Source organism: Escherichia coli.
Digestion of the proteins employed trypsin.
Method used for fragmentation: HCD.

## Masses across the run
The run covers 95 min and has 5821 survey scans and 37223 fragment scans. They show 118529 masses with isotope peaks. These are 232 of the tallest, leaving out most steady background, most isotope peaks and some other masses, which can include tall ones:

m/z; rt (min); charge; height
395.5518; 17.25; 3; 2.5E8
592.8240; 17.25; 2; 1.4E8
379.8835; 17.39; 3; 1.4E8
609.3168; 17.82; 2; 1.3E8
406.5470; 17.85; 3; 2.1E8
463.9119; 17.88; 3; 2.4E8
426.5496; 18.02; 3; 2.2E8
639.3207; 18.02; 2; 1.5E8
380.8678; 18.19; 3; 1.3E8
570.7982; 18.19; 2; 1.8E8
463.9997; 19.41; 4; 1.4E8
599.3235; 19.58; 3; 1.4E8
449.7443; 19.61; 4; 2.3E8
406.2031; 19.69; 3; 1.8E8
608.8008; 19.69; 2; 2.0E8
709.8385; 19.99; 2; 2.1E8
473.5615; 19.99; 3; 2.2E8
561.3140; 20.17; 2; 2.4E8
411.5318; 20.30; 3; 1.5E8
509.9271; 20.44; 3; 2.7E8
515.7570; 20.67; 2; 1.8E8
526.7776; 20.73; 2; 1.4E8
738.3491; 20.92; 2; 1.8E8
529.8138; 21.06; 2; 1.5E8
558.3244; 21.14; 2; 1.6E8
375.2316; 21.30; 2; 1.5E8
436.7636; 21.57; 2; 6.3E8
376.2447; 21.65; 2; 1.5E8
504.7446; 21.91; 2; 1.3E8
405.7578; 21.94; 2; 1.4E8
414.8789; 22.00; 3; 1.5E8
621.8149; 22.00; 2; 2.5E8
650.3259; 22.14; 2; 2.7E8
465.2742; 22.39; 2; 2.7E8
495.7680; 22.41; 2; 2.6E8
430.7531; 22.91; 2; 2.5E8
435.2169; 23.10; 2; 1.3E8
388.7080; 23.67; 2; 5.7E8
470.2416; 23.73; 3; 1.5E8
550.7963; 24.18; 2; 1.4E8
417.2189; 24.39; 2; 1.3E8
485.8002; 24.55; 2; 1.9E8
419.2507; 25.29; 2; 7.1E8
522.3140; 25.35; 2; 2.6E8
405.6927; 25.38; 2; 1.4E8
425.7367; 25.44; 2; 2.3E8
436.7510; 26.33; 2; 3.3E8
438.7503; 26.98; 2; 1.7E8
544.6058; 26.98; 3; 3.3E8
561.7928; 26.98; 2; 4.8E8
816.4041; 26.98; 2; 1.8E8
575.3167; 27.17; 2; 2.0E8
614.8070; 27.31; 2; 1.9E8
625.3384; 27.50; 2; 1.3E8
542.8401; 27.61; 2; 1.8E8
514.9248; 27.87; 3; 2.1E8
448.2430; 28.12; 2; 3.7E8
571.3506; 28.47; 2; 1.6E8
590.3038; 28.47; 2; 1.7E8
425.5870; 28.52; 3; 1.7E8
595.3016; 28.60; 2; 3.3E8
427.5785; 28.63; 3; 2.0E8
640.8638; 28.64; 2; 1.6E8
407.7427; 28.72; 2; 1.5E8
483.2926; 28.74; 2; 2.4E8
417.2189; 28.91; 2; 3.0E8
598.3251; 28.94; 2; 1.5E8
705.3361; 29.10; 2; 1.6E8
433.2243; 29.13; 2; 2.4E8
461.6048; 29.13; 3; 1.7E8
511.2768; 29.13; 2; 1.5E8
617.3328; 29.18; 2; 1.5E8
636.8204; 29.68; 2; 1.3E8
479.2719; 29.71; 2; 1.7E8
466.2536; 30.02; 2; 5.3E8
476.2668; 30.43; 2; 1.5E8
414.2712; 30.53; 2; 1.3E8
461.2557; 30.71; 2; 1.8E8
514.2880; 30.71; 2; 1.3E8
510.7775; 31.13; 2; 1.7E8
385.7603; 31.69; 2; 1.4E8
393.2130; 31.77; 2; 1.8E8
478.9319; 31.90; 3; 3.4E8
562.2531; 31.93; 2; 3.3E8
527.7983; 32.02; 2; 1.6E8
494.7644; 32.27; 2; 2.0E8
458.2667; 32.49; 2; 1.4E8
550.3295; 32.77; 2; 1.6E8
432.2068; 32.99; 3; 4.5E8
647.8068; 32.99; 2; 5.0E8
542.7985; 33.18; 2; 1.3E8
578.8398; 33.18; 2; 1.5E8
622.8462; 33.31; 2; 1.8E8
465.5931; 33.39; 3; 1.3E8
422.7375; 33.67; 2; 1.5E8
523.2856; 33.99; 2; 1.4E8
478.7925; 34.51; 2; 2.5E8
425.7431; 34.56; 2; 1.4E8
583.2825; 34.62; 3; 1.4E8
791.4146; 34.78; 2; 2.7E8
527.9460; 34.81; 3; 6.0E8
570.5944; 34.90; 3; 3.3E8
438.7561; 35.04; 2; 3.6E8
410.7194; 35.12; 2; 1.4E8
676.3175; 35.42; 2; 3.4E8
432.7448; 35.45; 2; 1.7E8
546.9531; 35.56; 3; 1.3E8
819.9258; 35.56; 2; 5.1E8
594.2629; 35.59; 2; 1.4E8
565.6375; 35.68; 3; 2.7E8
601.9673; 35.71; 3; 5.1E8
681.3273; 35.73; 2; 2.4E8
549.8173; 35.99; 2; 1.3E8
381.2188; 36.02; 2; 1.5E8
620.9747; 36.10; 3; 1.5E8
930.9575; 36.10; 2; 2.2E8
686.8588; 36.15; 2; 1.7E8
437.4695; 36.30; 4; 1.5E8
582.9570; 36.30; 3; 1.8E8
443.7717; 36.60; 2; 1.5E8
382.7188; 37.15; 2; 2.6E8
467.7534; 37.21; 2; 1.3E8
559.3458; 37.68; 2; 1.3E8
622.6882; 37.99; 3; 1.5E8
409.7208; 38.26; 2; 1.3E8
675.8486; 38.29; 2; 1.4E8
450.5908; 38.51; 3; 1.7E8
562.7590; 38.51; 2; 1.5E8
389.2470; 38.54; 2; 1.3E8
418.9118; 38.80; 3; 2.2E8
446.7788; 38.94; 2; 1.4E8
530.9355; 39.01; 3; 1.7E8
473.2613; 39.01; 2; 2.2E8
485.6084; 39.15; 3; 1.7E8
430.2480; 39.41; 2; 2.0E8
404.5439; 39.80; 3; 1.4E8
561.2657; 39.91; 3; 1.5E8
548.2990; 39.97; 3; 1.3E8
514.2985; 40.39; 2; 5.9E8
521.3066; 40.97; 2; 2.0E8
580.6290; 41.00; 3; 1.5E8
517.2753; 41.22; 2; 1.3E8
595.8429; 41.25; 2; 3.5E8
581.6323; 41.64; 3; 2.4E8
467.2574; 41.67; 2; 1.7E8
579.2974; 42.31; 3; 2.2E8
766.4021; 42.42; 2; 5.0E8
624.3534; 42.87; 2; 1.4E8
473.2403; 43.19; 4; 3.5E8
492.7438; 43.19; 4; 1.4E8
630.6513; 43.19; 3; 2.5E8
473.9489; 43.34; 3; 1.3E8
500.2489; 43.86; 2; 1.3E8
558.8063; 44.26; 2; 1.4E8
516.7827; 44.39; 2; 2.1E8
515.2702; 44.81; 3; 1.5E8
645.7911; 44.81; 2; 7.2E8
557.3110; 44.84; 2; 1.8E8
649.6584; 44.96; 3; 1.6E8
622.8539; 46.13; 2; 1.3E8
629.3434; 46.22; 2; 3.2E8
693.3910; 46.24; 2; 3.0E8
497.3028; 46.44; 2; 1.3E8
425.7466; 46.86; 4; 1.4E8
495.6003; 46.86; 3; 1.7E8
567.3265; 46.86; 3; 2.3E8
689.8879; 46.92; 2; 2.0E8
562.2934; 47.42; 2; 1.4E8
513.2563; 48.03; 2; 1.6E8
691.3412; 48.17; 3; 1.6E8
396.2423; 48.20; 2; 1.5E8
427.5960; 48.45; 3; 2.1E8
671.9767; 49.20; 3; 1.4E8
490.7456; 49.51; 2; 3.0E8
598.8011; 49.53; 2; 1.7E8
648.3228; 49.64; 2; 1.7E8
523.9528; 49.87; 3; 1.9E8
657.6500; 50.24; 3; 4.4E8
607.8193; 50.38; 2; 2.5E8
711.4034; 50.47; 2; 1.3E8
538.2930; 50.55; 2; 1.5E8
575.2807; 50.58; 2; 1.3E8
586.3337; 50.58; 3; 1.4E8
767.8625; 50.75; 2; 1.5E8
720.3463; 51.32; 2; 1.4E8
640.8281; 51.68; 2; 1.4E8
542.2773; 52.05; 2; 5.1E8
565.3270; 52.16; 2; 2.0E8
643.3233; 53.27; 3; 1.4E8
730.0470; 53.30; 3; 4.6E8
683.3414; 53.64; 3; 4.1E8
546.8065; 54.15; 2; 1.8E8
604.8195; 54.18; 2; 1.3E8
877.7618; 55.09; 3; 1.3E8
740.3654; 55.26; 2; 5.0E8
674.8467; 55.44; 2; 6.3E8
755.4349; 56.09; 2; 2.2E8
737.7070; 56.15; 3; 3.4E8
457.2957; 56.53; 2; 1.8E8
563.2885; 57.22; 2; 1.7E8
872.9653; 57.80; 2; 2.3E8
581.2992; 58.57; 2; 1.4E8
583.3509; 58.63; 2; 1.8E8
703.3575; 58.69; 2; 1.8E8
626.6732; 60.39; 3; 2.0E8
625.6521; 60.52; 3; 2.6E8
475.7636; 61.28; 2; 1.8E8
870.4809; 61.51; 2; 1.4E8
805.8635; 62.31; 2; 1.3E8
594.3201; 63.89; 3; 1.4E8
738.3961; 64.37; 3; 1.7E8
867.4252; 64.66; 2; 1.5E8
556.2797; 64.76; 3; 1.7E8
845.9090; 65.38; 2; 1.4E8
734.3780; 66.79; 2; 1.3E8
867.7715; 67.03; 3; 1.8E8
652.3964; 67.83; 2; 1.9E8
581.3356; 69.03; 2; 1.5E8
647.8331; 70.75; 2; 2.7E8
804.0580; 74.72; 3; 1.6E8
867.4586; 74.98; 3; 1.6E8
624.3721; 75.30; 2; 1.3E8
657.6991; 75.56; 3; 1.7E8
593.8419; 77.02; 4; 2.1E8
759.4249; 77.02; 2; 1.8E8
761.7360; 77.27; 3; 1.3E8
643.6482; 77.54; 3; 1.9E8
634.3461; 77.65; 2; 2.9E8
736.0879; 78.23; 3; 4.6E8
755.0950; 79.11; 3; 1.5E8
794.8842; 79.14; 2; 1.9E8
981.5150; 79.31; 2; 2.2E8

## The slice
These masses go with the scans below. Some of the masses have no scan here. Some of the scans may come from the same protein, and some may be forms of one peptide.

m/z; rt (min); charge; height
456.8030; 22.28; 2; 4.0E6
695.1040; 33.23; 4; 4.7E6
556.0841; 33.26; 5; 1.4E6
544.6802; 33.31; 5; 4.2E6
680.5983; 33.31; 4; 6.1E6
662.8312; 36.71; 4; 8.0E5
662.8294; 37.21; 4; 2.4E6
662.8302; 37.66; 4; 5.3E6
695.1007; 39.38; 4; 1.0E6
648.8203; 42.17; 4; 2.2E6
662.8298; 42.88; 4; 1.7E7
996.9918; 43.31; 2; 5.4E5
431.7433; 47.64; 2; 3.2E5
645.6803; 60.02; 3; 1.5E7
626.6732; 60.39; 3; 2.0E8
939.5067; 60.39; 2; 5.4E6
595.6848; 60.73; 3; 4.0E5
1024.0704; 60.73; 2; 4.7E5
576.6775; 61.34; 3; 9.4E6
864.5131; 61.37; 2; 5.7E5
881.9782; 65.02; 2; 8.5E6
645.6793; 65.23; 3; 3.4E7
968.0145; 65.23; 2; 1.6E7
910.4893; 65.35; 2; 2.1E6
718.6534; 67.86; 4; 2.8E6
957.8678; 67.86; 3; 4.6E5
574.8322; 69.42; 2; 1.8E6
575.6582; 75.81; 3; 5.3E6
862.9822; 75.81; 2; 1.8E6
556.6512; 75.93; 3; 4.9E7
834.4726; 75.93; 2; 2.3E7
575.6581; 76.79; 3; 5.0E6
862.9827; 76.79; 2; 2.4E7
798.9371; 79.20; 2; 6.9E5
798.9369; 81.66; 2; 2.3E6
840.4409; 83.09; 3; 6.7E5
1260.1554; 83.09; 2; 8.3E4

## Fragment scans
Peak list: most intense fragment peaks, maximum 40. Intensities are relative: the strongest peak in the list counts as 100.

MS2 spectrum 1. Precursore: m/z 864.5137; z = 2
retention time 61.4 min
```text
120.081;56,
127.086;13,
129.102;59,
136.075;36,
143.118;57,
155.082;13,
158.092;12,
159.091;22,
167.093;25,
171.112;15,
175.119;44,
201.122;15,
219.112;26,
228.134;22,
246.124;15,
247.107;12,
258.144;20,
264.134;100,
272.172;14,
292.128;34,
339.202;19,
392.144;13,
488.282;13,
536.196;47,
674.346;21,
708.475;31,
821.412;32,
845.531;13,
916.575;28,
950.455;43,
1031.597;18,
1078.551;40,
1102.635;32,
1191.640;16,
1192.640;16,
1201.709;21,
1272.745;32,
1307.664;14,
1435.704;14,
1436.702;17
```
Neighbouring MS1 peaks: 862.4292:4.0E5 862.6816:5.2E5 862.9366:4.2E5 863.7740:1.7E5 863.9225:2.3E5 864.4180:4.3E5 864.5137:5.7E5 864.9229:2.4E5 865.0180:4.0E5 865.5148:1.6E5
Fragment assignments:
175.119: y1 +R
272.172: y2 +P
708.475: y6
845.531: y7 +H
916.575: y8 +A
1031.597: y9 +D
1102.635: y10 +A
1201.709: y11 +V
1272.745: y12 +A
158.092: y1-NH3
339.202: b4-H2O
129.102: a2
258.144: int(GLS)
Suggested sequence: VGLSVAVADAHPLLIPR (near certain, 99%)

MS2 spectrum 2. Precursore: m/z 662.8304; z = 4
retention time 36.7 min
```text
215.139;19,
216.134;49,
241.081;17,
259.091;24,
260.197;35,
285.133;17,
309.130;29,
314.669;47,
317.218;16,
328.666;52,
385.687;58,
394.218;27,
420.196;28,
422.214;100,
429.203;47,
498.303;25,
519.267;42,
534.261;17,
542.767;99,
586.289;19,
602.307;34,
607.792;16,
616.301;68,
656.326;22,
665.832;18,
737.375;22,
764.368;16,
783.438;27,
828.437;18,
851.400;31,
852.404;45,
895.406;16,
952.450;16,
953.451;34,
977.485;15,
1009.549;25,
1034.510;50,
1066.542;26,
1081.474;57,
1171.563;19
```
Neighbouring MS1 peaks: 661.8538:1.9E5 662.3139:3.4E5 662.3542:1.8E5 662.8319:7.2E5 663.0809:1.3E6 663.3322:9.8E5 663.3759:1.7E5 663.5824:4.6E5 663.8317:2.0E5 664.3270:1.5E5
Fragment assignments:
260.197: y2 +IK
977.485: y10
1034.510: y11 +G
1171.563: y12 +H
586.289: y12^2
309.130: b2 +[Carbamidomethyl]-HN
422.214: b3 +L
519.267: b4 +P
656.326: b5 +H
328.666: b5^2
385.687: b6^2 +N
429.203: b7^2 +S
542.767: b9^2 +LN
616.301: b10^2 +F
665.832: b11^2 +V
420.196: b7-H2O^2
953.451: b8-NH3
607.792: b10-NH3^2
394.218: a3
285.133: int(FH)
Suggested sequence: [Carbamidomethyl]-HNLPHNSLNFVFHGGSGSTAQEIK (likely, 65%); H[Carbamidomethyl]NLPHNSLNFVFHGGSGSTAQEIK (long shot, 10%)

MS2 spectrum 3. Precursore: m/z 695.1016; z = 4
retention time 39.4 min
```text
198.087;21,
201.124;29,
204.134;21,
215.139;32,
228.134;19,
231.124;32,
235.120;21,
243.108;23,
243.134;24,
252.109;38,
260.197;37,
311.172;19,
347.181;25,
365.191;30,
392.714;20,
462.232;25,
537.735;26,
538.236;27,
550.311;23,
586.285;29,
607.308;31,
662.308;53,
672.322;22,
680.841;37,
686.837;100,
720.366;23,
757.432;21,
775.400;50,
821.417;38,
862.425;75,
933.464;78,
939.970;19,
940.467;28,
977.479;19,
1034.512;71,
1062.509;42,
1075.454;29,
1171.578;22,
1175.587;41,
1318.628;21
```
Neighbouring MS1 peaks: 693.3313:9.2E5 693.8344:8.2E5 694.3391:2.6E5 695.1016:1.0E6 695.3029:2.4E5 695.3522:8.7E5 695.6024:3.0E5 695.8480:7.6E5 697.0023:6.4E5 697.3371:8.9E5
Fragment assignments:
260.197: y2 +IK
977.479: y10
1034.512: y11 +G
1171.578: y12 +H
586.285: y12^2
1318.628: y13 +F
939.970: y18^2
607.308: b10^2
680.841: b11^2 +F
672.322: b11-NH3^2
252.109: int(HGG)
365.191: int(HNL)
462.232: int(SLNF)
940.467: y18^2+i
Suggested sequence: K[Carboxymethyl]HNLPHNSLNFVFHGGSGSTAQEIK (long shot, 35%)

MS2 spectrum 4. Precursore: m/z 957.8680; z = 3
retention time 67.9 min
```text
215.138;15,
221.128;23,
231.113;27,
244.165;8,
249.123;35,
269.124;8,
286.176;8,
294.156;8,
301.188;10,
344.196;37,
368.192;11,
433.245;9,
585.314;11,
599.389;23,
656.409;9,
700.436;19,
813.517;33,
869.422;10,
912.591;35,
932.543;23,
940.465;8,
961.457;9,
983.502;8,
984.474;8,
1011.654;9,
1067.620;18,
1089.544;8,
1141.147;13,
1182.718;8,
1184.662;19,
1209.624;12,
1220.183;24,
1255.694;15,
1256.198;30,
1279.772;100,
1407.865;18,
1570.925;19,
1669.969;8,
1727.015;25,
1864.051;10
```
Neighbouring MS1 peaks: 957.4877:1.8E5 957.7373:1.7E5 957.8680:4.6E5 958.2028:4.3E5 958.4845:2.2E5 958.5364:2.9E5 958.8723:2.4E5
Fragment assignments:
599.389: y5
700.436: y6 +T
813.517: y7 +L
912.591: y8 +V
1011.654: y9 +V
1182.718: y11 +GN
1279.772: y12 +P
1407.865: y13 +K
1570.925: y14 +Y
1727.015: y16 +GV
1864.051: y17 +H
932.543: y17^2
1067.620: y20^2 +GNV
1141.147: y21^2 +F
1184.662: y22^2 +S
1220.183: y23^2 +A
1255.694: y24^2 +A
249.123: b2 +FT
433.245: b4 +IA
231.113: b2-H2O
344.196: b3-H2O
221.128: a2
215.138: int(TI)
269.124: int(PGN)
286.176: int(TIA)
294.156: int(VHG)
368.192: int(PGNV)
1256.198: y24^2+i
Suggested sequence: FTIAASFGNVHGVYKPGNVVLTPTILR (near certain, 99%)

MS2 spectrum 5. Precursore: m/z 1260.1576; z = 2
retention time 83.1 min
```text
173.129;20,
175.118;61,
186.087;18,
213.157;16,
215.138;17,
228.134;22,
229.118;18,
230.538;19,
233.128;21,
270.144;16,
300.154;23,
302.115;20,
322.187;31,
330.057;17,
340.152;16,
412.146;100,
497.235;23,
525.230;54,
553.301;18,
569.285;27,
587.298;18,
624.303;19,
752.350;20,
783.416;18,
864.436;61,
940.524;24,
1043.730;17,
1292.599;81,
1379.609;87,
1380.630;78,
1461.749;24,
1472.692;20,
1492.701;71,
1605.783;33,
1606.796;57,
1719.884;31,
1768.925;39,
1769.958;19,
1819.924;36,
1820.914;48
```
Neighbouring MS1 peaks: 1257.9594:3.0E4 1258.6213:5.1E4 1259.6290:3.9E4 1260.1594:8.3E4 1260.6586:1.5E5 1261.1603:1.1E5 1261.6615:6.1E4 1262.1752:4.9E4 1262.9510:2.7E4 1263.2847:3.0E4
Fragment assignments:
175.118: y1 +R
864.436: y6
1292.599: y10
1379.609: y11 +S
1492.701: y12 +L
1605.783: y13 +L
1819.924: y15 +TL
587.298: b6
1768.925: b17
270.144: b3-H2O
569.285: b6-H2O
783.416: b8-H2O
215.138: int(LT)
229.118: int(LD)
300.154: int(LDA)
1606.796: y13+i
1820.914: y15+i
Suggested sequence: SSLLDALTLLLSPESDLYHFER (very likely, 90%)

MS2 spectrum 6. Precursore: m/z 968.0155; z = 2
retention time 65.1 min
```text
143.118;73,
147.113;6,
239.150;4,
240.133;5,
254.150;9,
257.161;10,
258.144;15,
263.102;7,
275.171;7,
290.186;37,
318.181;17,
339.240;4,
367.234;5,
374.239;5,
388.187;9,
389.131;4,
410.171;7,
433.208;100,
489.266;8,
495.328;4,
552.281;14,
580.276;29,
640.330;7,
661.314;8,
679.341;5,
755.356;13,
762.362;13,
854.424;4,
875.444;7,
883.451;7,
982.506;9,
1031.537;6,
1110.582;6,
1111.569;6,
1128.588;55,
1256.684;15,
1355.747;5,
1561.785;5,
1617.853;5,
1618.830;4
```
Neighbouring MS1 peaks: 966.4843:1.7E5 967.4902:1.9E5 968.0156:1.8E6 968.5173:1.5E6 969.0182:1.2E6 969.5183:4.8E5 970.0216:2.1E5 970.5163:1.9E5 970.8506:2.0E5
Fragment assignments:
147.113: y1 +K
275.171: y2 +Q
374.239: y3 +V
489.266: y4 +D
661.314: y6 +GD
762.362: y7 +T
875.444: y8 +I
1031.537: y10 +GV
1128.588: y11 +P
1256.684: y12 +K
1355.747: y13 +V
1617.853: y15 +DF
318.181: b2 +[Carbamidomethyl]-IF
433.208: b3 +D
580.276: b4 +F
679.341: b5 +V
1561.785: b14
257.161: y2-H2O
258.144: y2-NH3
1110.582: y11-H2O
1111.569: y11-NH3
143.118: a1
290.186: a2
552.281: a4
254.150: int(PGV)
263.102: int(FD)
367.234: int(PGVI)
389.131: int(TGDD)
410.171: int(FDF)
Suggested sequence: [Carbamidomethyl]-IFDFVKPGVITGDDVQK (likely, 75%)

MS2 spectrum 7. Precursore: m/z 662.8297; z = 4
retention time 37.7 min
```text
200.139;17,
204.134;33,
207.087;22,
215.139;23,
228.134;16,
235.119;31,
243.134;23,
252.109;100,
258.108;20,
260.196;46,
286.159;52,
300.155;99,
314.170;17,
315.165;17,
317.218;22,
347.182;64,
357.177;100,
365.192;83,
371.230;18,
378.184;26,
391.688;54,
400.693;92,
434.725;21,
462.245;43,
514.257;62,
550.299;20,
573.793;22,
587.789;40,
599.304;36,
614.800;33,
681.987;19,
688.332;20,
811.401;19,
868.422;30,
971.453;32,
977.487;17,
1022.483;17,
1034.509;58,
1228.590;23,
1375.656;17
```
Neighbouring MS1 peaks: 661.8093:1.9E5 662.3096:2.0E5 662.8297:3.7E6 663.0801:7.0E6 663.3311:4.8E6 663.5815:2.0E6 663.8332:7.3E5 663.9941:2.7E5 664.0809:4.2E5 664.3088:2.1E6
Fragment assignments:
260.196: y2 +IK
977.487: y10
1034.509: y11 +G
1228.590: y12 +H[Carbamidomethyl]
614.800: y12^2
1375.656: y13 +F
688.332: y13^2
811.401: y15^2 +FV
868.422: y16^2 +N
252.109: b2 +HN
365.192: b3 +L
462.245: b4 +P
599.304: b5 +H
300.155: b5^2
357.177: b6^2 +N
400.693: b7^2 +S
514.257: b9^2 +LN
587.789: b10^2 +F
371.230: y3-H2O
286.159: y5-NH3^2
347.182: b3-H2O
391.688: b7-H2O^2
971.453: b18-H2O^2
200.139: int(NL-CO)
215.139: int(EI-CO)
228.134: int(NL)
235.119: int(PH)
243.134: int(EI)
258.108: int(QE)
315.165: int(NSL)
Suggested sequence: HNLPHNSLNFVFH[Carbamidomethyl]GGSGSTAQEIK (likely, 75%)

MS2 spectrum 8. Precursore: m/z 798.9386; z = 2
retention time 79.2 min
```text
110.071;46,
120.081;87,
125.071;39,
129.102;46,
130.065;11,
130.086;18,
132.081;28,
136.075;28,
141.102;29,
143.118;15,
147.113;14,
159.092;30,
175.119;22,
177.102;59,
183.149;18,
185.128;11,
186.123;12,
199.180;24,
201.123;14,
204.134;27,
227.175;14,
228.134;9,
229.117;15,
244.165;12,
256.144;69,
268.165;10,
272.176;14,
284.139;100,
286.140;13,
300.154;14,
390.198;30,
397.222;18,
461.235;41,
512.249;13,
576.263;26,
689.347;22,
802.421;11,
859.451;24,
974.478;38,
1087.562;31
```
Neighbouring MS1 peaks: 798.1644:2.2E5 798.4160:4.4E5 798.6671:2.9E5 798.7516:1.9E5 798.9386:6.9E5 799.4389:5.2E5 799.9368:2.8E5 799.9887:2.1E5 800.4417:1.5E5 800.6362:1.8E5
Fragment assignments:
147.113: y1 +K
390.198: y3 +GE[Carbamidomethyl]
461.235: y4 +A
576.263: y5 +D
689.347: y6 +L
859.451: y8 +GL
974.478: y9 +D
1087.562: y10 +I
227.175: b2 +LL
129.102: y1-H2O
130.086: y1-NH3
199.180: a2
286.140: int(IDG)
300.154: int(LDA)
397.222: int(LPW)
512.249: int(PWID)
159.092: imm. W
Suggested sequence: LLPWIDGLLDAGE[Carbamidomethyl]K (likely, 70%)

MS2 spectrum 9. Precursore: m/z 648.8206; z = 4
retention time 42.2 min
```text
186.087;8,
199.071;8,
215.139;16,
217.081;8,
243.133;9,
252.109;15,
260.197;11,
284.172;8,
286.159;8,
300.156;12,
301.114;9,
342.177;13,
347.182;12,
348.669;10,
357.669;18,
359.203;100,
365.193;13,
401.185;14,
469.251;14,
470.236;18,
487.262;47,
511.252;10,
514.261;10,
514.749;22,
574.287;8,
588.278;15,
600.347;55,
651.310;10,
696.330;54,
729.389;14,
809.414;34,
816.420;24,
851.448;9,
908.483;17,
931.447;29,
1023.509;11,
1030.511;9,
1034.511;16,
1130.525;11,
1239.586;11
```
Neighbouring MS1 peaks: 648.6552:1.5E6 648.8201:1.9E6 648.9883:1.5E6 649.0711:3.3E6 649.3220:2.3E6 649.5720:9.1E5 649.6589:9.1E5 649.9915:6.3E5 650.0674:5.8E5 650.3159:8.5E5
Fragment assignments:
260.197: y2 +IK
1034.511: y11
252.109: b2 +HN
365.193: b3 +L
300.156: b5^2 +PH
357.669: b6^2 +N[Deamidated]
401.185: b7^2 +S
514.749: b9^2 +LN
588.278: b10^2 +F
286.159: y5-NH3^2
651.310: y13-NH3^2
347.182: b3-H2O
Suggested sequence: HNLPHN[Deamidated]SLNFVFHGGSGSTAQEIK (very likely, 85%)

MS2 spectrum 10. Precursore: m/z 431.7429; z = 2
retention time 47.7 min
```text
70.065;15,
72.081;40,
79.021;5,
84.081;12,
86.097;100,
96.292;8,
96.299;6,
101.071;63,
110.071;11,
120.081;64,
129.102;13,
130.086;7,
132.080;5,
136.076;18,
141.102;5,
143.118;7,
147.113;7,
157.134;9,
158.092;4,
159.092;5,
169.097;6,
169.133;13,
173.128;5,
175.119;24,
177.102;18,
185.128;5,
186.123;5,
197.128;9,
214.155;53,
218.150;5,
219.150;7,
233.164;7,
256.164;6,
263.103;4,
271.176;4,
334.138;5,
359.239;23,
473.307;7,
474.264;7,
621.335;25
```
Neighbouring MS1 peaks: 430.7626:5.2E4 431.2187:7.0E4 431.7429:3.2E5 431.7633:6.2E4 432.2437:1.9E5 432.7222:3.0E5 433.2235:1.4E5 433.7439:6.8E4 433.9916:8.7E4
Fragment assignments:
175.119: y1 +R
359.239: y3 +LA
621.335: y5 +DF
158.092: y1-NH3
101.071: a1
214.155: a2
157.134: int(LA-CO)
185.128: int(LA)
263.103: int(DF)
86.097: imm. L/I
120.081: imm. F
Suggested sequence: QLDFLAR (very likely, 85%)

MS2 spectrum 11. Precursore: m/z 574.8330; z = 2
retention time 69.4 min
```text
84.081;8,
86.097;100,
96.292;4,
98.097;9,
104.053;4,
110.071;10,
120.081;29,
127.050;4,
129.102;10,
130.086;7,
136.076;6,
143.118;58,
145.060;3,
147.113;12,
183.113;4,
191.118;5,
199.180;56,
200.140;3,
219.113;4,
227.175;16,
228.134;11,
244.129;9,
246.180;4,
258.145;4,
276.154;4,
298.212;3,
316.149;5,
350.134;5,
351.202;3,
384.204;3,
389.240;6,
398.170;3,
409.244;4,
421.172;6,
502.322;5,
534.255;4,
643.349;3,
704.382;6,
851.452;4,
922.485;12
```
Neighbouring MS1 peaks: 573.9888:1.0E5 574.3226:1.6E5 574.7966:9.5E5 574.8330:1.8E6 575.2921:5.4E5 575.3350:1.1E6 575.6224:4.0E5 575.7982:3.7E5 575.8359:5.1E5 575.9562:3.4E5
Fragment assignments:
147.113: y1 +K
276.154: y2 +E
389.240: y3 +L
502.322: y4 +L
704.382: y6 +SD
851.452: y7 +F
922.485: y8 +A
227.175: b2 +LI
298.212: b3 +A
129.102: y1-H2O
130.086: y1-NH3
258.145: y2-H2O
199.180: a2
191.118: int(AF-CO)
219.113: int(AF)
316.149: int(SDL)
350.134: int(FSD)
421.172: int(AFSD)
84.081: imm. K-NH3
86.097: imm. L/I
120.081: imm. F
Suggested sequence: LIAFSDLLEK (near certain, 99%)

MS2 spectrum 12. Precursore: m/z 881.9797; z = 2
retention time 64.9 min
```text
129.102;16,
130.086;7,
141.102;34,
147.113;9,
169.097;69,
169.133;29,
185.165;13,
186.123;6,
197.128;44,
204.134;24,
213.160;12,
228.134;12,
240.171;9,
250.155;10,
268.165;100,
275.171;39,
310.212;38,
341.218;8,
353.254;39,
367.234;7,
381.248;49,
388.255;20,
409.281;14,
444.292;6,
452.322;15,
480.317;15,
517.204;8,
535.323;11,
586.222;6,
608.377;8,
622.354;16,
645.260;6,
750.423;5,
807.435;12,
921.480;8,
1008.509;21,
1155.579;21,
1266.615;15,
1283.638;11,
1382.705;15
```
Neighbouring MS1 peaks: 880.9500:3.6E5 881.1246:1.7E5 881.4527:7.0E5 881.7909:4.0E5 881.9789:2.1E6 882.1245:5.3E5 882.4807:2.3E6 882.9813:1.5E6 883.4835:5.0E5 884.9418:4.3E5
Fragment assignments:
147.113: y1 +K
204.134: y2 +G
275.171: y3 +A
388.255: y4 +I
535.323: y5 +F
622.354: y6 +S
807.435: y9 +GGA
921.480: y10 +N
1008.509: y11 +S
1155.579: y12 +F
1283.638: y13 +Q
1382.705: y14 +V
169.097: b2 +AP
268.165: b3 +V
381.248: b4 +I
480.317: b5 +V
608.377: b6 +Q
129.102: y1-H2O
130.086: y1-NH3
186.123: y2-H2O
1266.615: y13-NH3
250.155: b3-H2O
141.102: a2
240.171: a3
353.254: a4
452.322: a5
169.133: int(PV-CO)
185.165: int(VI-CO)
197.128: int(PV)
213.160: int(VI)
228.134: int(VQ)
310.212: int(PVI)
341.218: int(IVQ)
409.281: int(PVIV)
Suggested sequence: APVIVQFSNGGASFIAGK (near certain, 99%)

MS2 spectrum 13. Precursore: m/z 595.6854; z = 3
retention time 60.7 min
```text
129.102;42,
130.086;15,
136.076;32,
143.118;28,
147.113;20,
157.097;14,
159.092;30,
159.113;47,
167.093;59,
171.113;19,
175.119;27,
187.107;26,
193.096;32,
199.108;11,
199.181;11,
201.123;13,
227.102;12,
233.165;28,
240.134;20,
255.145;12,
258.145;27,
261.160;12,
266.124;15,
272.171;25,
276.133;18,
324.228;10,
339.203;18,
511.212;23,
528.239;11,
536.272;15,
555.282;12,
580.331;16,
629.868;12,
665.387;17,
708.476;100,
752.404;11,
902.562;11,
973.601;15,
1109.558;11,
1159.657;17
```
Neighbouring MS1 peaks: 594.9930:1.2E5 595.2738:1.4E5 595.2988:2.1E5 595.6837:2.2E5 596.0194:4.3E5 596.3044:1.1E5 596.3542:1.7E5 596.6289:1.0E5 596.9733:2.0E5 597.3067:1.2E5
Compared with scan 1, the neutral mass is about 57.02 Da heavier. The peaks in common include that scan's y1, y2 and y6. Moved by the same mass: scan 1's y7 to 902.562, y8 to 973.601, y10 to 1159.657.
Fragment assignments:
175.119: y1 +R
272.171: y2 +P
708.476: y6
902.562: y7 +H[Carbamidomethyl]
973.601: y8 +A
1159.657: y10 +AD
580.331: y10^2
629.868: y11^2 +V
665.387: y12^2 +A
157.097: b2 +VG
255.145: y2-NH3
339.203: b4-H2O
129.102: a2
240.134: int(GLS-H2O)
258.145: int(GLS)
324.228: int(PLL)
Suggested sequence: VGLSVAVADAH[Carbamidomethyl]PLLIPR (very likely, 90%)

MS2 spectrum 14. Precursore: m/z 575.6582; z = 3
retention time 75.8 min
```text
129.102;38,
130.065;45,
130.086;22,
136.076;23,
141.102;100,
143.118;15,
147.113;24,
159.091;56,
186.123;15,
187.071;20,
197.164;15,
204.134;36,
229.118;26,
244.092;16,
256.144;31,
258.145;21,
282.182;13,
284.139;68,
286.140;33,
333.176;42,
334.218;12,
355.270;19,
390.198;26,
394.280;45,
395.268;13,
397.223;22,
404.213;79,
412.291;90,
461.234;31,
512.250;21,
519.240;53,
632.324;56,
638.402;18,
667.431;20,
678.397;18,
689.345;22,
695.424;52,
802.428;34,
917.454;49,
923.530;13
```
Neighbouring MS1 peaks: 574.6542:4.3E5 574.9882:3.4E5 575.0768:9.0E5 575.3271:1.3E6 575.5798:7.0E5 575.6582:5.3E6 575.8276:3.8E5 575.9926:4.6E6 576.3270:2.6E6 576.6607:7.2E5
Fragment assignments:
147.113: y1 +K
333.176: y3 +GE
404.213: y4 +A
519.240: y5 +D
632.324: y6 +L
802.428: y8 +GL
917.454: y9 +D
186.123: b1 +[Carbamidomethyl]-K
412.291: b3 +LL
695.424: b5 +PW
923.530: b7 +ID
129.102: y1-H2O
130.086: y1-NH3
258.145: y2-H2O
282.182: b2-NH3
141.102: b2-H2O^2
394.280: b3-H2O
395.268: b3-NH3
678.397: b5-NH3
667.431: a5
187.071: int(DA)
229.118: int(ID)
244.092: int(DAG)
256.144: int(PW-CO)
284.139: int(PW)
286.140: int(IDG)
397.223: int(LPW)
512.250: int(PWID)
159.091: imm. W
Suggested sequence: [Carbamidomethyl]-KLLPWIDGLLDAGEK (very likely, 85%)

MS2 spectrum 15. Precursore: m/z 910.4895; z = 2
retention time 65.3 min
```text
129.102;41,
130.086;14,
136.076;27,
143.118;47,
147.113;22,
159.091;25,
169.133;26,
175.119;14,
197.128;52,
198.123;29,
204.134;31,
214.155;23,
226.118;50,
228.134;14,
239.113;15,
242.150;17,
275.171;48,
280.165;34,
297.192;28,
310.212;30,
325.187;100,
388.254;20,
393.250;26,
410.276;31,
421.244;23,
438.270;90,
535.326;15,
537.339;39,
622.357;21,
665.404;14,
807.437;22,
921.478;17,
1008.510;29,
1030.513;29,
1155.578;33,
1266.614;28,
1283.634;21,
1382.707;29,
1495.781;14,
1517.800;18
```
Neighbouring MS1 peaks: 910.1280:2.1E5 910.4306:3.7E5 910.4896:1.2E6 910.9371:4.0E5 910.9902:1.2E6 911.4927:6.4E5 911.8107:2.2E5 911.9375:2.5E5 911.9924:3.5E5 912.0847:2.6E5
Compared with scan 12, this peptide measures about 57.02 Da heavier. Recurring here: scan 12's y5, y6, y9, y10, y11, y12, y13 and y14. Moved by the same mass: that scan's b2 to 226.118, b3 to 325.187, b4 to 438.270, b5 to 537.339, b6 to 665.404.
Fragment assignments:
147.113: y1 +K
204.134: y2 +G
275.171: y3 +A
388.254: y4 +I
535.326: y5 +F
622.357: y6 +S
807.437: y9 +GGA
921.478: y10 +N
1008.510: y11 +S
1155.578: y12 +F
1283.634: y13 +Q
1382.707: y14 +V
1495.781: y15 +I
226.118: b2 +[Carbamidomethyl]-AP
325.187: b3 +V
438.270: b4 +I
537.339: b5 +V
665.404: b6 +Q
129.102: y1-H2O
130.086: y1-NH3
1266.614: y13-NH3
198.123: a2
297.192: a3
410.276: a4
169.133: int(PV-CO)
197.128: int(PV)
228.134: int(VQ)
242.150: int(IAG)
310.212: int(PVI)
Suggested sequence: [Carbamidomethyl]-APVIVQFSNGGASFIAGK (likely, 70%)

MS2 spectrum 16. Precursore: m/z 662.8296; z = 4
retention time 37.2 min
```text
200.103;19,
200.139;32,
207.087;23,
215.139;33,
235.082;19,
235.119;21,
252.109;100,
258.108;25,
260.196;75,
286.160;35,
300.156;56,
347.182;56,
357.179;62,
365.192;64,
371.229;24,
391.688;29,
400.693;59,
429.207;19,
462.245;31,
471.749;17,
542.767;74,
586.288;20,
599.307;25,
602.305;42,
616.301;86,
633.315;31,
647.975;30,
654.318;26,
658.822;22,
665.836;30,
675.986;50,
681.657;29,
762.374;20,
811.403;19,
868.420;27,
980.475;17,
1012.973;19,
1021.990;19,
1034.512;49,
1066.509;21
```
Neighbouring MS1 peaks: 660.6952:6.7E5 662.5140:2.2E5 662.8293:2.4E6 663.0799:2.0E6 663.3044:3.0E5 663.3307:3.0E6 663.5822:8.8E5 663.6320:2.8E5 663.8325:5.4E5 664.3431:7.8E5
Fragment assignments: no ion series assigned
Suggested sequence: no reliable match

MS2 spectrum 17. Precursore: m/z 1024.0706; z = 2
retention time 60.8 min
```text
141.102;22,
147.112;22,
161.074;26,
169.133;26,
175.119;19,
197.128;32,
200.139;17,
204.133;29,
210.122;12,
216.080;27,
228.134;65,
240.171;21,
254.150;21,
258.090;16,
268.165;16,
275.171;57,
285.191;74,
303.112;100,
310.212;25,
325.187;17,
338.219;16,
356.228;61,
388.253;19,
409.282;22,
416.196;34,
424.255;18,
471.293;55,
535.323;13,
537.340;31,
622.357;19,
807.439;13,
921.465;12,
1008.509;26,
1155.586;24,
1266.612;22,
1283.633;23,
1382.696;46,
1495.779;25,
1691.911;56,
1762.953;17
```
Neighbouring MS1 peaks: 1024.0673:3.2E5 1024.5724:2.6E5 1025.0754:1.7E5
Against scan 12, this peptide measures about 284.18 Da heavier. Shared peaks include that scan's y5, y6, y9, y10, y11, y12, y13 and y14.
Fragment assignments:
147.112: y1 +K
204.133: y2 +G
275.171: y3 +A
388.253: y4 +I
535.323: y5 +F
622.357: y6 +S
807.439: y9 +GGA
921.465: y10 +N
1008.509: y11 +S
1155.586: y12 +F
1283.633: y13 +Q
1382.696: y14 +V
1495.779: y15 +I
1691.911: y17 +PV
1762.953: y18 +A
285.191: b2 +[Carbamidomethyl]-VK
356.228: b3 +A
1266.612: y13-NH3
268.165: b2-NH3
338.219: b3-H2O
169.133: int(PV-CO)
197.128: int(PV)
200.139: int(KA)
228.134: int(VQ)
310.212: int(PVI)
409.282: int(PVIV)
537.340: int(PVIVQ)
Suggested sequence: [Carbamidomethyl]-VKAPVIVQFSNGGASFIAGK (toss-up, 60%); VK[Carbamidomethyl]APVIVQFSNGGASFIAGK (long shot, 10%)

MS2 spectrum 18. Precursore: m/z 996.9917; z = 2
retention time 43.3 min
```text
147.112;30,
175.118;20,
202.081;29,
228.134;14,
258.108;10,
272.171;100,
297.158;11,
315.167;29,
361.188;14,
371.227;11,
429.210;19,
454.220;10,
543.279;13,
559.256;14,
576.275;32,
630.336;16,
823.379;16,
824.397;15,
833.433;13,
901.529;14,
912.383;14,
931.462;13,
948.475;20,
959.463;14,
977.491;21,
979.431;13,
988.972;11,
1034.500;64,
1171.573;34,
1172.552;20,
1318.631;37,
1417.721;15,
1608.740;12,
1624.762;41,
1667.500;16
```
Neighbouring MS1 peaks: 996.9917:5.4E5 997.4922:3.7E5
Fragment assignments:
147.112: y1 +K
833.433: y8
977.491: y10 +GS
1034.500: y11 +G
1171.573: y12 +H
1318.631: y13 +F
1417.721: y14 +V
202.081: b2 +NS
315.167: b3 +L
429.210: b4 +N
576.275: b5 +F
959.463: b8 +VFH
371.227: y3-H2O
931.462: y18-NH3^2
297.158: b3-H2O
559.256: b5-NH3
228.134: int(LN)
258.108: int(QE)
361.188: int(NFV)
Suggested sequence: NSLNFVFHGGSGSTAQEIK (near certain, 99%)

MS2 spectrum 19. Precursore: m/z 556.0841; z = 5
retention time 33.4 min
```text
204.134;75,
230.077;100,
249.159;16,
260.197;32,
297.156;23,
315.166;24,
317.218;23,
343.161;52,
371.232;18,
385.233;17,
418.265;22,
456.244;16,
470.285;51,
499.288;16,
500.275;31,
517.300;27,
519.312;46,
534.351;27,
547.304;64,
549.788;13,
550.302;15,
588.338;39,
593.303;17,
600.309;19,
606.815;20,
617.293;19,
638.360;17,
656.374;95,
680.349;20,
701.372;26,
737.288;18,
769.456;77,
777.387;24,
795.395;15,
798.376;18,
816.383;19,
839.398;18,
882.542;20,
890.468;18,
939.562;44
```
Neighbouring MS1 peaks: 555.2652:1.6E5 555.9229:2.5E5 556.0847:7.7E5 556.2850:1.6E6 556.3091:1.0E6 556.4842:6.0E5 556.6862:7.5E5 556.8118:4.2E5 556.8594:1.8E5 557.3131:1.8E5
Fragment assignments:
260.197: y2 +IK
517.300: y4 +QE
588.338: y5 +A
550.302: b4
549.788: b9^2
606.815: b10^2 +N
680.349: b11^2 +F
371.232: y3-H2O
499.288: y4-H2O
500.275: y4-NH3
Suggested sequence: [Carbamidomethyl]-KHNLPHNSLNFVFHGGSGSTAQEIK (long shot, 25%); KH[Carbamidomethyl]NLPHNSLNFVFHGGSGSTAQEIK (long shot, 5%)

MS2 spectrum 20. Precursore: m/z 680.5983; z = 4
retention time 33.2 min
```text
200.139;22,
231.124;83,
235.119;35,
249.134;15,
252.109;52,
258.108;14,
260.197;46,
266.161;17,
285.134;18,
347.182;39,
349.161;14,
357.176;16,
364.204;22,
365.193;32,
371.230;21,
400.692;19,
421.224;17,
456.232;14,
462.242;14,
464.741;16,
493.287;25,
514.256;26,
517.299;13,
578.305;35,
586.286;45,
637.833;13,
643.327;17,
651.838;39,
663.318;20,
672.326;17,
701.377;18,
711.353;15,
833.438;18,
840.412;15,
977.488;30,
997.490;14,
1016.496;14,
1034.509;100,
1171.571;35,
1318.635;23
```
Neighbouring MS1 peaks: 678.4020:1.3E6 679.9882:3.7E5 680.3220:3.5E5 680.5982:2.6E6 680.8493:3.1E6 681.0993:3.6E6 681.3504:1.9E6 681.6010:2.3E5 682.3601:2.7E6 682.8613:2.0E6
Relative to scan 18, this peptide measures about 726.40 Da heavier. The peaks in common include that scan's y8, y10, y11, y12 and y13.
Fragment assignments:
260.197: y2 +IK
517.299: y4 +QE
833.438: y8
977.488: y10 +GS
1034.509: y11 +G
1171.571: y12 +H
586.286: y12^2
1318.635: y13 +F
266.161: b2 +KH
493.287: b4 +NL
364.204: b6^2 +PH
421.224: b7^2 +N
464.741: b8^2 +S
578.305: b10^2 +LN
651.838: b11^2 +F
701.377: b12^2 +V
711.353: b20^3
371.230: y3-H2O
1016.496: y11-H2O
249.134: b2-NH3
456.232: b8-NH3^2
643.327: b11-NH3^2
235.119: int(PH)
252.109: int(HN)
258.108: int(QE)
285.134: int(FH)
349.161: int(PHN)
365.193: int(HNL)
462.242: int(HNLP)
663.318: int(PHNSLN)
Suggested sequence: KHNLPHNSLNFVFHGGSGSTAQEIK (near certain, 99%)

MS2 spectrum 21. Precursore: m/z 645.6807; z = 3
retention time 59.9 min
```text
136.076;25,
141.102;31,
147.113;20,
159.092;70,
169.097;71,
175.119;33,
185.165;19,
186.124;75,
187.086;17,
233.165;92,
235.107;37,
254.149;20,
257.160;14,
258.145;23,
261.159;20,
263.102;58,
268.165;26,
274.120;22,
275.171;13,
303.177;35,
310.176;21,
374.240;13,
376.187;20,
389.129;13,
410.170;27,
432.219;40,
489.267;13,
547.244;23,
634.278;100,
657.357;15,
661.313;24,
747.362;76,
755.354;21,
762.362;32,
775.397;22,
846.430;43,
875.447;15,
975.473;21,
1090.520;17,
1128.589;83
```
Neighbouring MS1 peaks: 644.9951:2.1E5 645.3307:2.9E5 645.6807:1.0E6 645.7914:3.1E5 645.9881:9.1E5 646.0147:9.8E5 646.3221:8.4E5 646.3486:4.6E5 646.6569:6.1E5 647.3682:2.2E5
Fragment assignments:
147.113: y1 +K
275.171: y2 +Q
374.240: y3 +V
489.267: y4 +D
661.313: y6 +GD
762.362: y7 +T
875.447: y8 +I
1128.589: y11 +PGV
657.357: y12^2 +K[Carbamidomethyl]
261.159: b2 +IF
376.187: b3 +D
257.160: y2-H2O
258.145: y2-NH3
233.165: a2
254.149: int(PGV)
389.129: int(TGDD)
410.170: int(FDF)
Suggested sequence: IFDFVK[Carbamidomethyl]PGVITGDDVQK (likely, 75%)

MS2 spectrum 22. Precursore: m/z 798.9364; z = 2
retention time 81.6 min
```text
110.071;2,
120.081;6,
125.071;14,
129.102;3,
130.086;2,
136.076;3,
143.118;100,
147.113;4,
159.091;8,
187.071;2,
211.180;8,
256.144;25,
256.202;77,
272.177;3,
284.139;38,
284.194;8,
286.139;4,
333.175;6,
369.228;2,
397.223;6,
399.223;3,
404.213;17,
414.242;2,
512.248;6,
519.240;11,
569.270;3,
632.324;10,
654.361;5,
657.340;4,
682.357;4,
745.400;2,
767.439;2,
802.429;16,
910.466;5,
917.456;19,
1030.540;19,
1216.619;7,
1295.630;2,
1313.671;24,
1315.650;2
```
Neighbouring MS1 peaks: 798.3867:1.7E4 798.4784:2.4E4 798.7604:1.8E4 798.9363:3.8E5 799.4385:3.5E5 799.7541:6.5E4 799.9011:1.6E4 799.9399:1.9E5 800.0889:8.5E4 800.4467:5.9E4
Against scan 14, the neutral mass is about 128.09 Da lighter. Recurring here: scan 14's y1, y3, y4, y5, y6, y8 and y9. Moved by the same mass: that scan's b3 to 284.194 (b2 here).
Fragment assignments:
147.113: y1 +K
333.175: y3 +GE
404.213: y4 +A
519.240: y5 +D
632.324: y6 +L
802.429: y8 +GL
917.456: y9 +D
1030.540: y10 +I
1216.619: y11 +W
1313.671: y12 +P
657.340: y12^2
284.194: b2 +[Carbamidomethyl]-LL
129.102: y1-H2O
130.086: y1-NH3
143.118: a1
256.202: a2
187.071: int(DA)
256.144: int(PW-CO)
284.139: int(PW)
286.139: int(IDG)
397.223: int(LPW)
399.223: int(IDGL)
512.248: int(PWID)
569.270: int(PWIDG)
682.357: int(PWIDGL)
159.091: imm. W
Suggested sequence: [Carbamidomethyl]-LLPWIDGLLDAGEK (likely, 70%)

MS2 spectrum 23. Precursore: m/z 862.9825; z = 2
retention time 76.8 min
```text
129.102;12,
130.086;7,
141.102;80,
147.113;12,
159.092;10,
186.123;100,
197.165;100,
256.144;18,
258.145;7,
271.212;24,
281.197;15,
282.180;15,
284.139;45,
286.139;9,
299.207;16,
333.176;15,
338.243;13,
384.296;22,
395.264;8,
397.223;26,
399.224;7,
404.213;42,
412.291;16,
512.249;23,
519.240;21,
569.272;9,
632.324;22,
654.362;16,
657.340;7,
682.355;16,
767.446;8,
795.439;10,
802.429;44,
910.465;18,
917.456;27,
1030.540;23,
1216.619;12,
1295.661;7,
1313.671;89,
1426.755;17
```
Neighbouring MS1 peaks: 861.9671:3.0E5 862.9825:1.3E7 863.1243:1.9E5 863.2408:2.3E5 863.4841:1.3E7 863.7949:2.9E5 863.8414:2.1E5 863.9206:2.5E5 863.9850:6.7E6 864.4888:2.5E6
The same neutral mass as scan 14, in a different charge state. The peaks in common include scan 14's b3, y1, y3, y4, y5, y6, y8 and y9.
Fragment assignments:
147.113: y1 +K
333.176: y3 +GE
404.213: y4 +A
519.240: y5 +D
632.324: y6 +L
802.429: y8 +GL
917.456: y9 +D
1030.540: y10 +I
1216.619: y11 +W
1313.671: y12 +P
657.340: y12^2
1426.755: y13 +L
186.123: b1 +[Carbamidomethyl]-K
299.207: b2 +L
412.291: b3 +L
129.102: y1-H2O
130.086: y1-NH3
258.145: y2-H2O
1295.661: y12-H2O
281.197: b2-H2O
282.180: b2-NH3
395.264: b3-NH3
271.212: a2
384.296: a3
256.144: int(PW-CO)
284.139: int(PW)
286.139: int(IDG)
397.223: int(LPW)
399.224: int(IDGL)
512.249: int(PWID)
569.272: int(PWIDG)
682.355: int(PWIDGL)
159.092: imm. W
Suggested sequence: [Carbamidomethyl]-KLLPWIDGLLDAGEK (very likely, 85%)

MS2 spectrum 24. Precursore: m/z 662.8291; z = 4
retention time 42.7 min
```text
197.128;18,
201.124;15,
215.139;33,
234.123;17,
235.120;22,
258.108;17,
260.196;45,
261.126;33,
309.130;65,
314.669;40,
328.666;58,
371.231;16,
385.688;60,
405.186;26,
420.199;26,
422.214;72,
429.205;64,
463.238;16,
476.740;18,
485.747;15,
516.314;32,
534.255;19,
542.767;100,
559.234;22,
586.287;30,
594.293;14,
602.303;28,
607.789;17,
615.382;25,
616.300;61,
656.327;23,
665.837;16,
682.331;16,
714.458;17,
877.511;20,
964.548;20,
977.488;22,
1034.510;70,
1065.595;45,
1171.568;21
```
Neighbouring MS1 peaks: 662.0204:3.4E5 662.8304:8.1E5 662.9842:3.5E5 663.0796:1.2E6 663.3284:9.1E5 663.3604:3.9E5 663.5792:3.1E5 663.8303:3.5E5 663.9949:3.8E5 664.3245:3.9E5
Fragment assignments:
260.196: y2 +IK
977.488: y10
1034.510: y11 +G
1171.568: y12 +H
586.287: y12^2
309.130: b2 +[Carbamidomethyl]-HN
422.214: b3 +L
656.327: b5 +PH
328.666: b5^2
385.688: b6^2 +N
429.205: b7^2 +S
485.747: b8^2 +L
542.767: b9^2 +N
616.300: b10^2 +F
665.837: b11^2 +V
371.231: y3-H2O
405.186: b3-NH3
420.199: b7-H2O^2
476.740: b8-H2O^2
534.255: b9-NH3^2
607.789: b10-NH3^2
201.124: int(SL)
235.120: int(PH)
258.108: int(QE)
Suggested sequence: [Carbamidomethyl]-HNLPHNSLNFVFHGGSGSTAQEIK (long shot, 35%); H[Carbamidomethyl]NLPHNSLNFVFHGGSGSTAQEIK (long shot, 35%)

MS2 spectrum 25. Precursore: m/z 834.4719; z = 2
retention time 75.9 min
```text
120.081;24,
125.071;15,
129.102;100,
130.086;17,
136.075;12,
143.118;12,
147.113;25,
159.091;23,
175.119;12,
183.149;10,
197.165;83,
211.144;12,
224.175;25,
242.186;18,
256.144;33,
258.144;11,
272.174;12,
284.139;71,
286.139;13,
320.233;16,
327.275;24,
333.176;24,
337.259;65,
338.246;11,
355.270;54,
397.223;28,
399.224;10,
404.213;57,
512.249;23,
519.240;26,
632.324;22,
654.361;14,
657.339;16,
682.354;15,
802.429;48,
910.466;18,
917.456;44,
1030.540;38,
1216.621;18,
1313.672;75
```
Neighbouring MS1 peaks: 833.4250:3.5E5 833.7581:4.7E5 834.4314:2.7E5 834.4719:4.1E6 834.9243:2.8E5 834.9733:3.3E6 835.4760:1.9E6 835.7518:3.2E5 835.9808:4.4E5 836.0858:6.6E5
Relative to scan 23, this peptide measures about 57.02 Da lighter. Recurring here: scan 23's y5, y6, y8, y9, y10, y11, y12 and y12^2. Shifted by that mass: scan 23's b2 to 242.186, b3 to 355.270.
Fragment assignments:
147.113: y1 +K
333.176: y3 +GE
404.213: y4 +A
519.240: y5 +D
632.324: y6 +L
802.429: y8 +GL
917.456: y9 +D
1030.540: y10 +I
1216.621: y11 +W
1313.672: y12 +P
657.339: y12^2
242.186: b2 +KL
355.270: b3 +L
129.102: y1-H2O
130.086: y1-NH3
258.144: y2-H2O
224.175: b2-H2O
337.259: b3-H2O
338.246: b3-NH3
327.275: a3
183.149: int(LP-CO)
211.144: int(LP)
256.144: int(PW-CO)
284.139: int(PW)
286.139: int(IDG)
397.223: int(LPW)
399.224: int(IDGL)
512.249: int(PWID)
682.354: int(PWIDGL)
159.091: imm. W
Suggested sequence: KLLPWIDGLLDAGEK (near certain, 99%)

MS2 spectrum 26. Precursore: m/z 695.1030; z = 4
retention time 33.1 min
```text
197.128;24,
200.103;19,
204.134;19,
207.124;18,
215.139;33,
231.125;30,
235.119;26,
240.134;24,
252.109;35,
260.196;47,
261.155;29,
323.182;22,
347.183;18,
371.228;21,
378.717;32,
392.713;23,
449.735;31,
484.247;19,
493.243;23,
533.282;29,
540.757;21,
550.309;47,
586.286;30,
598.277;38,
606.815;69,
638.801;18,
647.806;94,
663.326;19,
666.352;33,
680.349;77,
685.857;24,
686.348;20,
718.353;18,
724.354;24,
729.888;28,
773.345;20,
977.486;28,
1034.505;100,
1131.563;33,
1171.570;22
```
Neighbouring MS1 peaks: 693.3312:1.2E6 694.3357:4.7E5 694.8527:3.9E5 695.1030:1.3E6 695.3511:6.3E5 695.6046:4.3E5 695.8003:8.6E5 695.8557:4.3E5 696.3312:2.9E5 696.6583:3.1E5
Fragment assignments:
260.196: y2 +IK
977.486: y10
1034.505: y11 +G
1171.570: y12 +H
586.286: y12^2
371.228: y3-H2O
533.282: b4-H2O
252.109: int(HGG)
Suggested sequence: K[Carboxymethyl]HNLPHNSLNFVFHGGSGSTAQEIK (long shot, 30%)

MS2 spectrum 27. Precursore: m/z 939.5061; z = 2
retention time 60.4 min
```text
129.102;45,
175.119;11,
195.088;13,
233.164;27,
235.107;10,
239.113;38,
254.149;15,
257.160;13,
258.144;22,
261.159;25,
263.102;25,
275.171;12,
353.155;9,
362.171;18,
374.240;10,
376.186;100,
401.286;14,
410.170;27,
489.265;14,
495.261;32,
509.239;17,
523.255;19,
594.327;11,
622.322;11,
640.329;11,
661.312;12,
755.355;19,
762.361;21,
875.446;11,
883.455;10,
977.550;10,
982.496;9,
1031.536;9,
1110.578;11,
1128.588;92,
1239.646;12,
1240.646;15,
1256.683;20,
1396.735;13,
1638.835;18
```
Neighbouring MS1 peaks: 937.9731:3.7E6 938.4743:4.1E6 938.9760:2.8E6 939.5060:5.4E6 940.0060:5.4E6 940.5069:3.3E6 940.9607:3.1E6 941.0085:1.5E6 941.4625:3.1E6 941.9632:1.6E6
Fragment assignments:
275.171: y2 +QK
374.240: y3 +V
489.265: y4 +D
661.312: y6 +GD
762.361: y7 +T
875.446: y8 +I
1031.536: y10 +GV
1128.588: y11 +P
1256.683: y12 +K
261.159: b2 +IF
376.186: b3 +D
523.255: b4 +F
622.322: b5 +V
129.102: y1-H2O
257.160: y2-H2O
258.144: y2-NH3
1110.578: y11-H2O
1239.646: y12-NH3
233.164: a2
495.261: a4
594.327: a5
235.107: int(FD-CO)
254.149: int(PGV)
263.102: int(FD)
362.171: int(DFV)
410.170: int(FDF)
509.239: int(FDFV)
1240.646: y12-NH3+i
Suggested sequence: IFDFVKPGVITGDDVQK (near certain, 99%)

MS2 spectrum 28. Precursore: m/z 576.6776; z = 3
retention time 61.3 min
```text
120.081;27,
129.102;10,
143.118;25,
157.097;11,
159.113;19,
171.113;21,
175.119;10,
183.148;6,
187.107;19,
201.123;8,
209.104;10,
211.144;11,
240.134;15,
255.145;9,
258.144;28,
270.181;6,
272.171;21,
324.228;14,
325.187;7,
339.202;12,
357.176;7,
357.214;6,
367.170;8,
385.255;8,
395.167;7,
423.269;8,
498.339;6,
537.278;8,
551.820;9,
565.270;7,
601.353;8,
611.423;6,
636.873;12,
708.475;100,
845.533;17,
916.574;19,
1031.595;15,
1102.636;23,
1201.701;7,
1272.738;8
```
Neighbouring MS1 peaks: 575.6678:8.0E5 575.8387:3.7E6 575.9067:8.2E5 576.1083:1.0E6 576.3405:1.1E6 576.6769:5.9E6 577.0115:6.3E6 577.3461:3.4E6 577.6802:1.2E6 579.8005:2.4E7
Same neutral mass as scan 1, at another charge and at about the same time. Recurring here: that scan's y2, y6, y7, y8, y9, y10, y11 and y12.
Fragment assignments:
175.119: y1 +R
272.171: y2 +P
385.255: y3 +I
498.339: y4 +L
611.423: y5 +L
708.475: y6 +P
845.533: y7 +H
423.269: y7^2
916.574: y8 +A
1031.595: y9 +D
1102.636: y10 +A
551.820: y10^2
1201.701: y11 +V
601.353: y11^2
1272.738: y12 +A
636.873: y12^2
157.097: b2 +VG
270.181: b3 +L
357.214: b4 +S
255.145: y2-NH3
339.202: b4-H2O
129.102: a2
143.118: int(GL-CO)
159.113: int(SV-CO)
171.113: int(GL)
183.148: int(PL-CO)
187.107: int(SV)
201.123: int(LS)
209.104: int(AH)
211.144: int(PL)
240.134: int(GLS-H2O)
258.144: int(GLS)
324.228: int(PLL)
357.176: int(AVAD)
395.167: int(ADAH)
Suggested sequence: VGLSVAVADAHPLLIPR (near certain, 99%)

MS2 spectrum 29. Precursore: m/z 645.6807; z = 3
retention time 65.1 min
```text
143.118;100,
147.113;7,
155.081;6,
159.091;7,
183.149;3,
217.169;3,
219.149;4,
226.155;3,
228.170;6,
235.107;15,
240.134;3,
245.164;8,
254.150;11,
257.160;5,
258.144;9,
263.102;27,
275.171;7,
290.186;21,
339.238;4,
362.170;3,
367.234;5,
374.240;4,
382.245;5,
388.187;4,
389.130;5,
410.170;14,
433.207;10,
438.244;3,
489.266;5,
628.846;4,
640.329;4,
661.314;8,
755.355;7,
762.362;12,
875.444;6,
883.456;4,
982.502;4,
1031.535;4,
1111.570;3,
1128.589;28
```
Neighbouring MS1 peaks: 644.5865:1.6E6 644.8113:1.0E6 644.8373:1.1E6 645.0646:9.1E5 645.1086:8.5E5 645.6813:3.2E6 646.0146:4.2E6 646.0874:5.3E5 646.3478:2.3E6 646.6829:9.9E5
Relative to scan 27, the neutral mass is about 57.02 Da heavier. The peaks in common include that scan's y2, y3, y4, y6, y7, y8, y10 and y11. Moved by the same mass: that scan's b3 to 433.207.
Fragment assignments:
147.113: y1 +K
275.171: y2 +Q
374.240: y3 +V
489.266: y4 +D
661.314: y6 +GD
762.362: y7 +T
875.444: y8 +I
1031.535: y10 +GV
1128.589: y11 +P
628.846: y12^2 +K
433.207: b3 +[Carbamidomethyl]-IFD
257.160: y2-H2O
258.144: y2-NH3
1111.570: y11-NH3
143.118: a1
290.186: a2
155.081: int(PG)
226.155: int(KP)
228.170: int(VK)
235.107: int(FD-CO)
254.150: int(PGV)
263.102: int(FD)
362.170: int(DFV)
367.234: int(PGVI)
382.245: int(VKPG)
389.130: int(TGDD)
410.170: int(FDF)
Suggested sequence: [Carbamidomethyl]-IFDFVKPGVITGDDVQK (likely, 75%)

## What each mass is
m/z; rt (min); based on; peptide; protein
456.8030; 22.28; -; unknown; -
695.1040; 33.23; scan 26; K[Carboxymethyl]HNLPHNSLNFVFHGGSGSTAQEIK (only a guess); fbaA, if the peptide is right
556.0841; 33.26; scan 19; [Carbamidomethyl]-KHNLPHNSLNFVFHGGSGSTAQEIK (only a guess); fbaA, if the peptide is right
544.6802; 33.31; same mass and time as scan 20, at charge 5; KHNLPHNSLNFVFHGGSGSTAQEIK; fbaA
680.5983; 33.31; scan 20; KHNLPHNSLNFVFHGGSGSTAQEIK; fbaA
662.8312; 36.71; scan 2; [Carbamidomethyl]-HNLPHNSLNFVFHGGSGSTAQEIK (uncertain); fbaA, if the peptide is right
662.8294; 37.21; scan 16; unknown; -
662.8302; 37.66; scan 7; HNLPHNSLNFVFH[Carbamidomethyl]GGSGSTAQEIK (uncertain); fbaA, if the peptide is right
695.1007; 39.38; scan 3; K[Carboxymethyl]HNLPHNSLNFVFHGGSGSTAQEIK (only a guess); fbaA, if the peptide is right
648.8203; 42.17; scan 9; HNLPHN[Deamidated]SLNFVFHGGSGSTAQEIK; fbaA
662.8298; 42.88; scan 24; [Carbamidomethyl]-HNLPHNSLNFVFHGGSGSTAQEIK (only a guess); fbaA, if the peptide is right
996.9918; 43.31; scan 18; NSLNFVFHGGSGSTAQEIK; fbaA
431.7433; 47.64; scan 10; QLDFLAR; ybjD
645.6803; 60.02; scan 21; IFDFVK[Carbamidomethyl]PGVITGDDVQK (uncertain); fbaA, if the peptide is right
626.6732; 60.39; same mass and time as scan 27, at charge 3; IFDFVKPGVITGDDVQK; fbaA
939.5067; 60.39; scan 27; IFDFVKPGVITGDDVQK; fbaA
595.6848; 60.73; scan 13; VGLSVAVADAH[Carbamidomethyl]PLLIPR; kdsC
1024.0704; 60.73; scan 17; [Carbamidomethyl]-VKAPVIVQFSNGGASFIAGK (uncertain); fbaA, if the peptide is right
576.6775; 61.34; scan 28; VGLSVAVADAHPLLIPR; kdsC
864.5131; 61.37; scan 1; VGLSVAVADAHPLLIPR; kdsC
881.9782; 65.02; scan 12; APVIVQFSNGGASFIAGK; fbaA
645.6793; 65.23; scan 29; [Carbamidomethyl]-IFDFVKPGVITGDDVQK (uncertain); fbaA, if the peptide is right
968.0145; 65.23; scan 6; [Carbamidomethyl]-IFDFVKPGVITGDDVQK (uncertain); fbaA, if the peptide is right
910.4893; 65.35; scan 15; [Carbamidomethyl]-APVIVQFSNGGASFIAGK (uncertain); fbaA, if the peptide is right
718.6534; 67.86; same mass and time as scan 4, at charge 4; FTIAASFGNVHGVYKPGNVVLTPTILR; fbaA
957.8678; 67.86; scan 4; FTIAASFGNVHGVYKPGNVVLTPTILR; fbaA
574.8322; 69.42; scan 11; LIAFSDLLEK; kdsC
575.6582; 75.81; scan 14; [Carbamidomethyl]-KLLPWIDGLLDAGEK; fbaA
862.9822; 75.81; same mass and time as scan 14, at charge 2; [Carbamidomethyl]-KLLPWIDGLLDAGEK; fbaA
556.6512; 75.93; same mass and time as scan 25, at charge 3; KLLPWIDGLLDAGEK; fbaA
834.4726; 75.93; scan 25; KLLPWIDGLLDAGEK; fbaA
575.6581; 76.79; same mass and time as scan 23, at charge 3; [Carbamidomethyl]-KLLPWIDGLLDAGEK; fbaA
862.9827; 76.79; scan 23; [Carbamidomethyl]-KLLPWIDGLLDAGEK; fbaA
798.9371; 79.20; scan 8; LLPWIDGLLDAGE[Carbamidomethyl]K (uncertain); fbaA, if the peptide is right
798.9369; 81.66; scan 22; [Carbamidomethyl]-LLPWIDGLLDAGEK (uncertain); fbaA, if the peptide is right
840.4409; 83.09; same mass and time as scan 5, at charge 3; SSLLDALTLLLSPESDLYHFER; ybjD
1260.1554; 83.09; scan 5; SSLLDALTLLLSPESDLYHFER; ybjD

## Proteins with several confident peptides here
- Scans 1, 11, 13 and 28: 2 peptides of 3-deoxy-D-manno-octulosonate 8-phosphate phosphatase KdsC (kdsC, P0ABZ5). These scans cover residues 103-112 and 136-152 of its 188 residues.
- Scans 4, 9, 12, 14, 18, 20, 23, 25 and 27: 7 peptides of Fructose-bisphosphate aldolase class 2 (fbaA, P0AB72). These scans cover residues 4-20, 55-72, 115-129, 217-243 and 252-276 of its 359 residues. Scans 2, 3, 6, 7, 8, 15, 17, 19, 21, 22, 24, 26 and 29 may belong here too.
- Scans 5 and 10: 2 peptides of Uncharacterized protein YbjD (ybjD, P75828). These scans cover residues 36-57 and 185-191 of its 552 residues.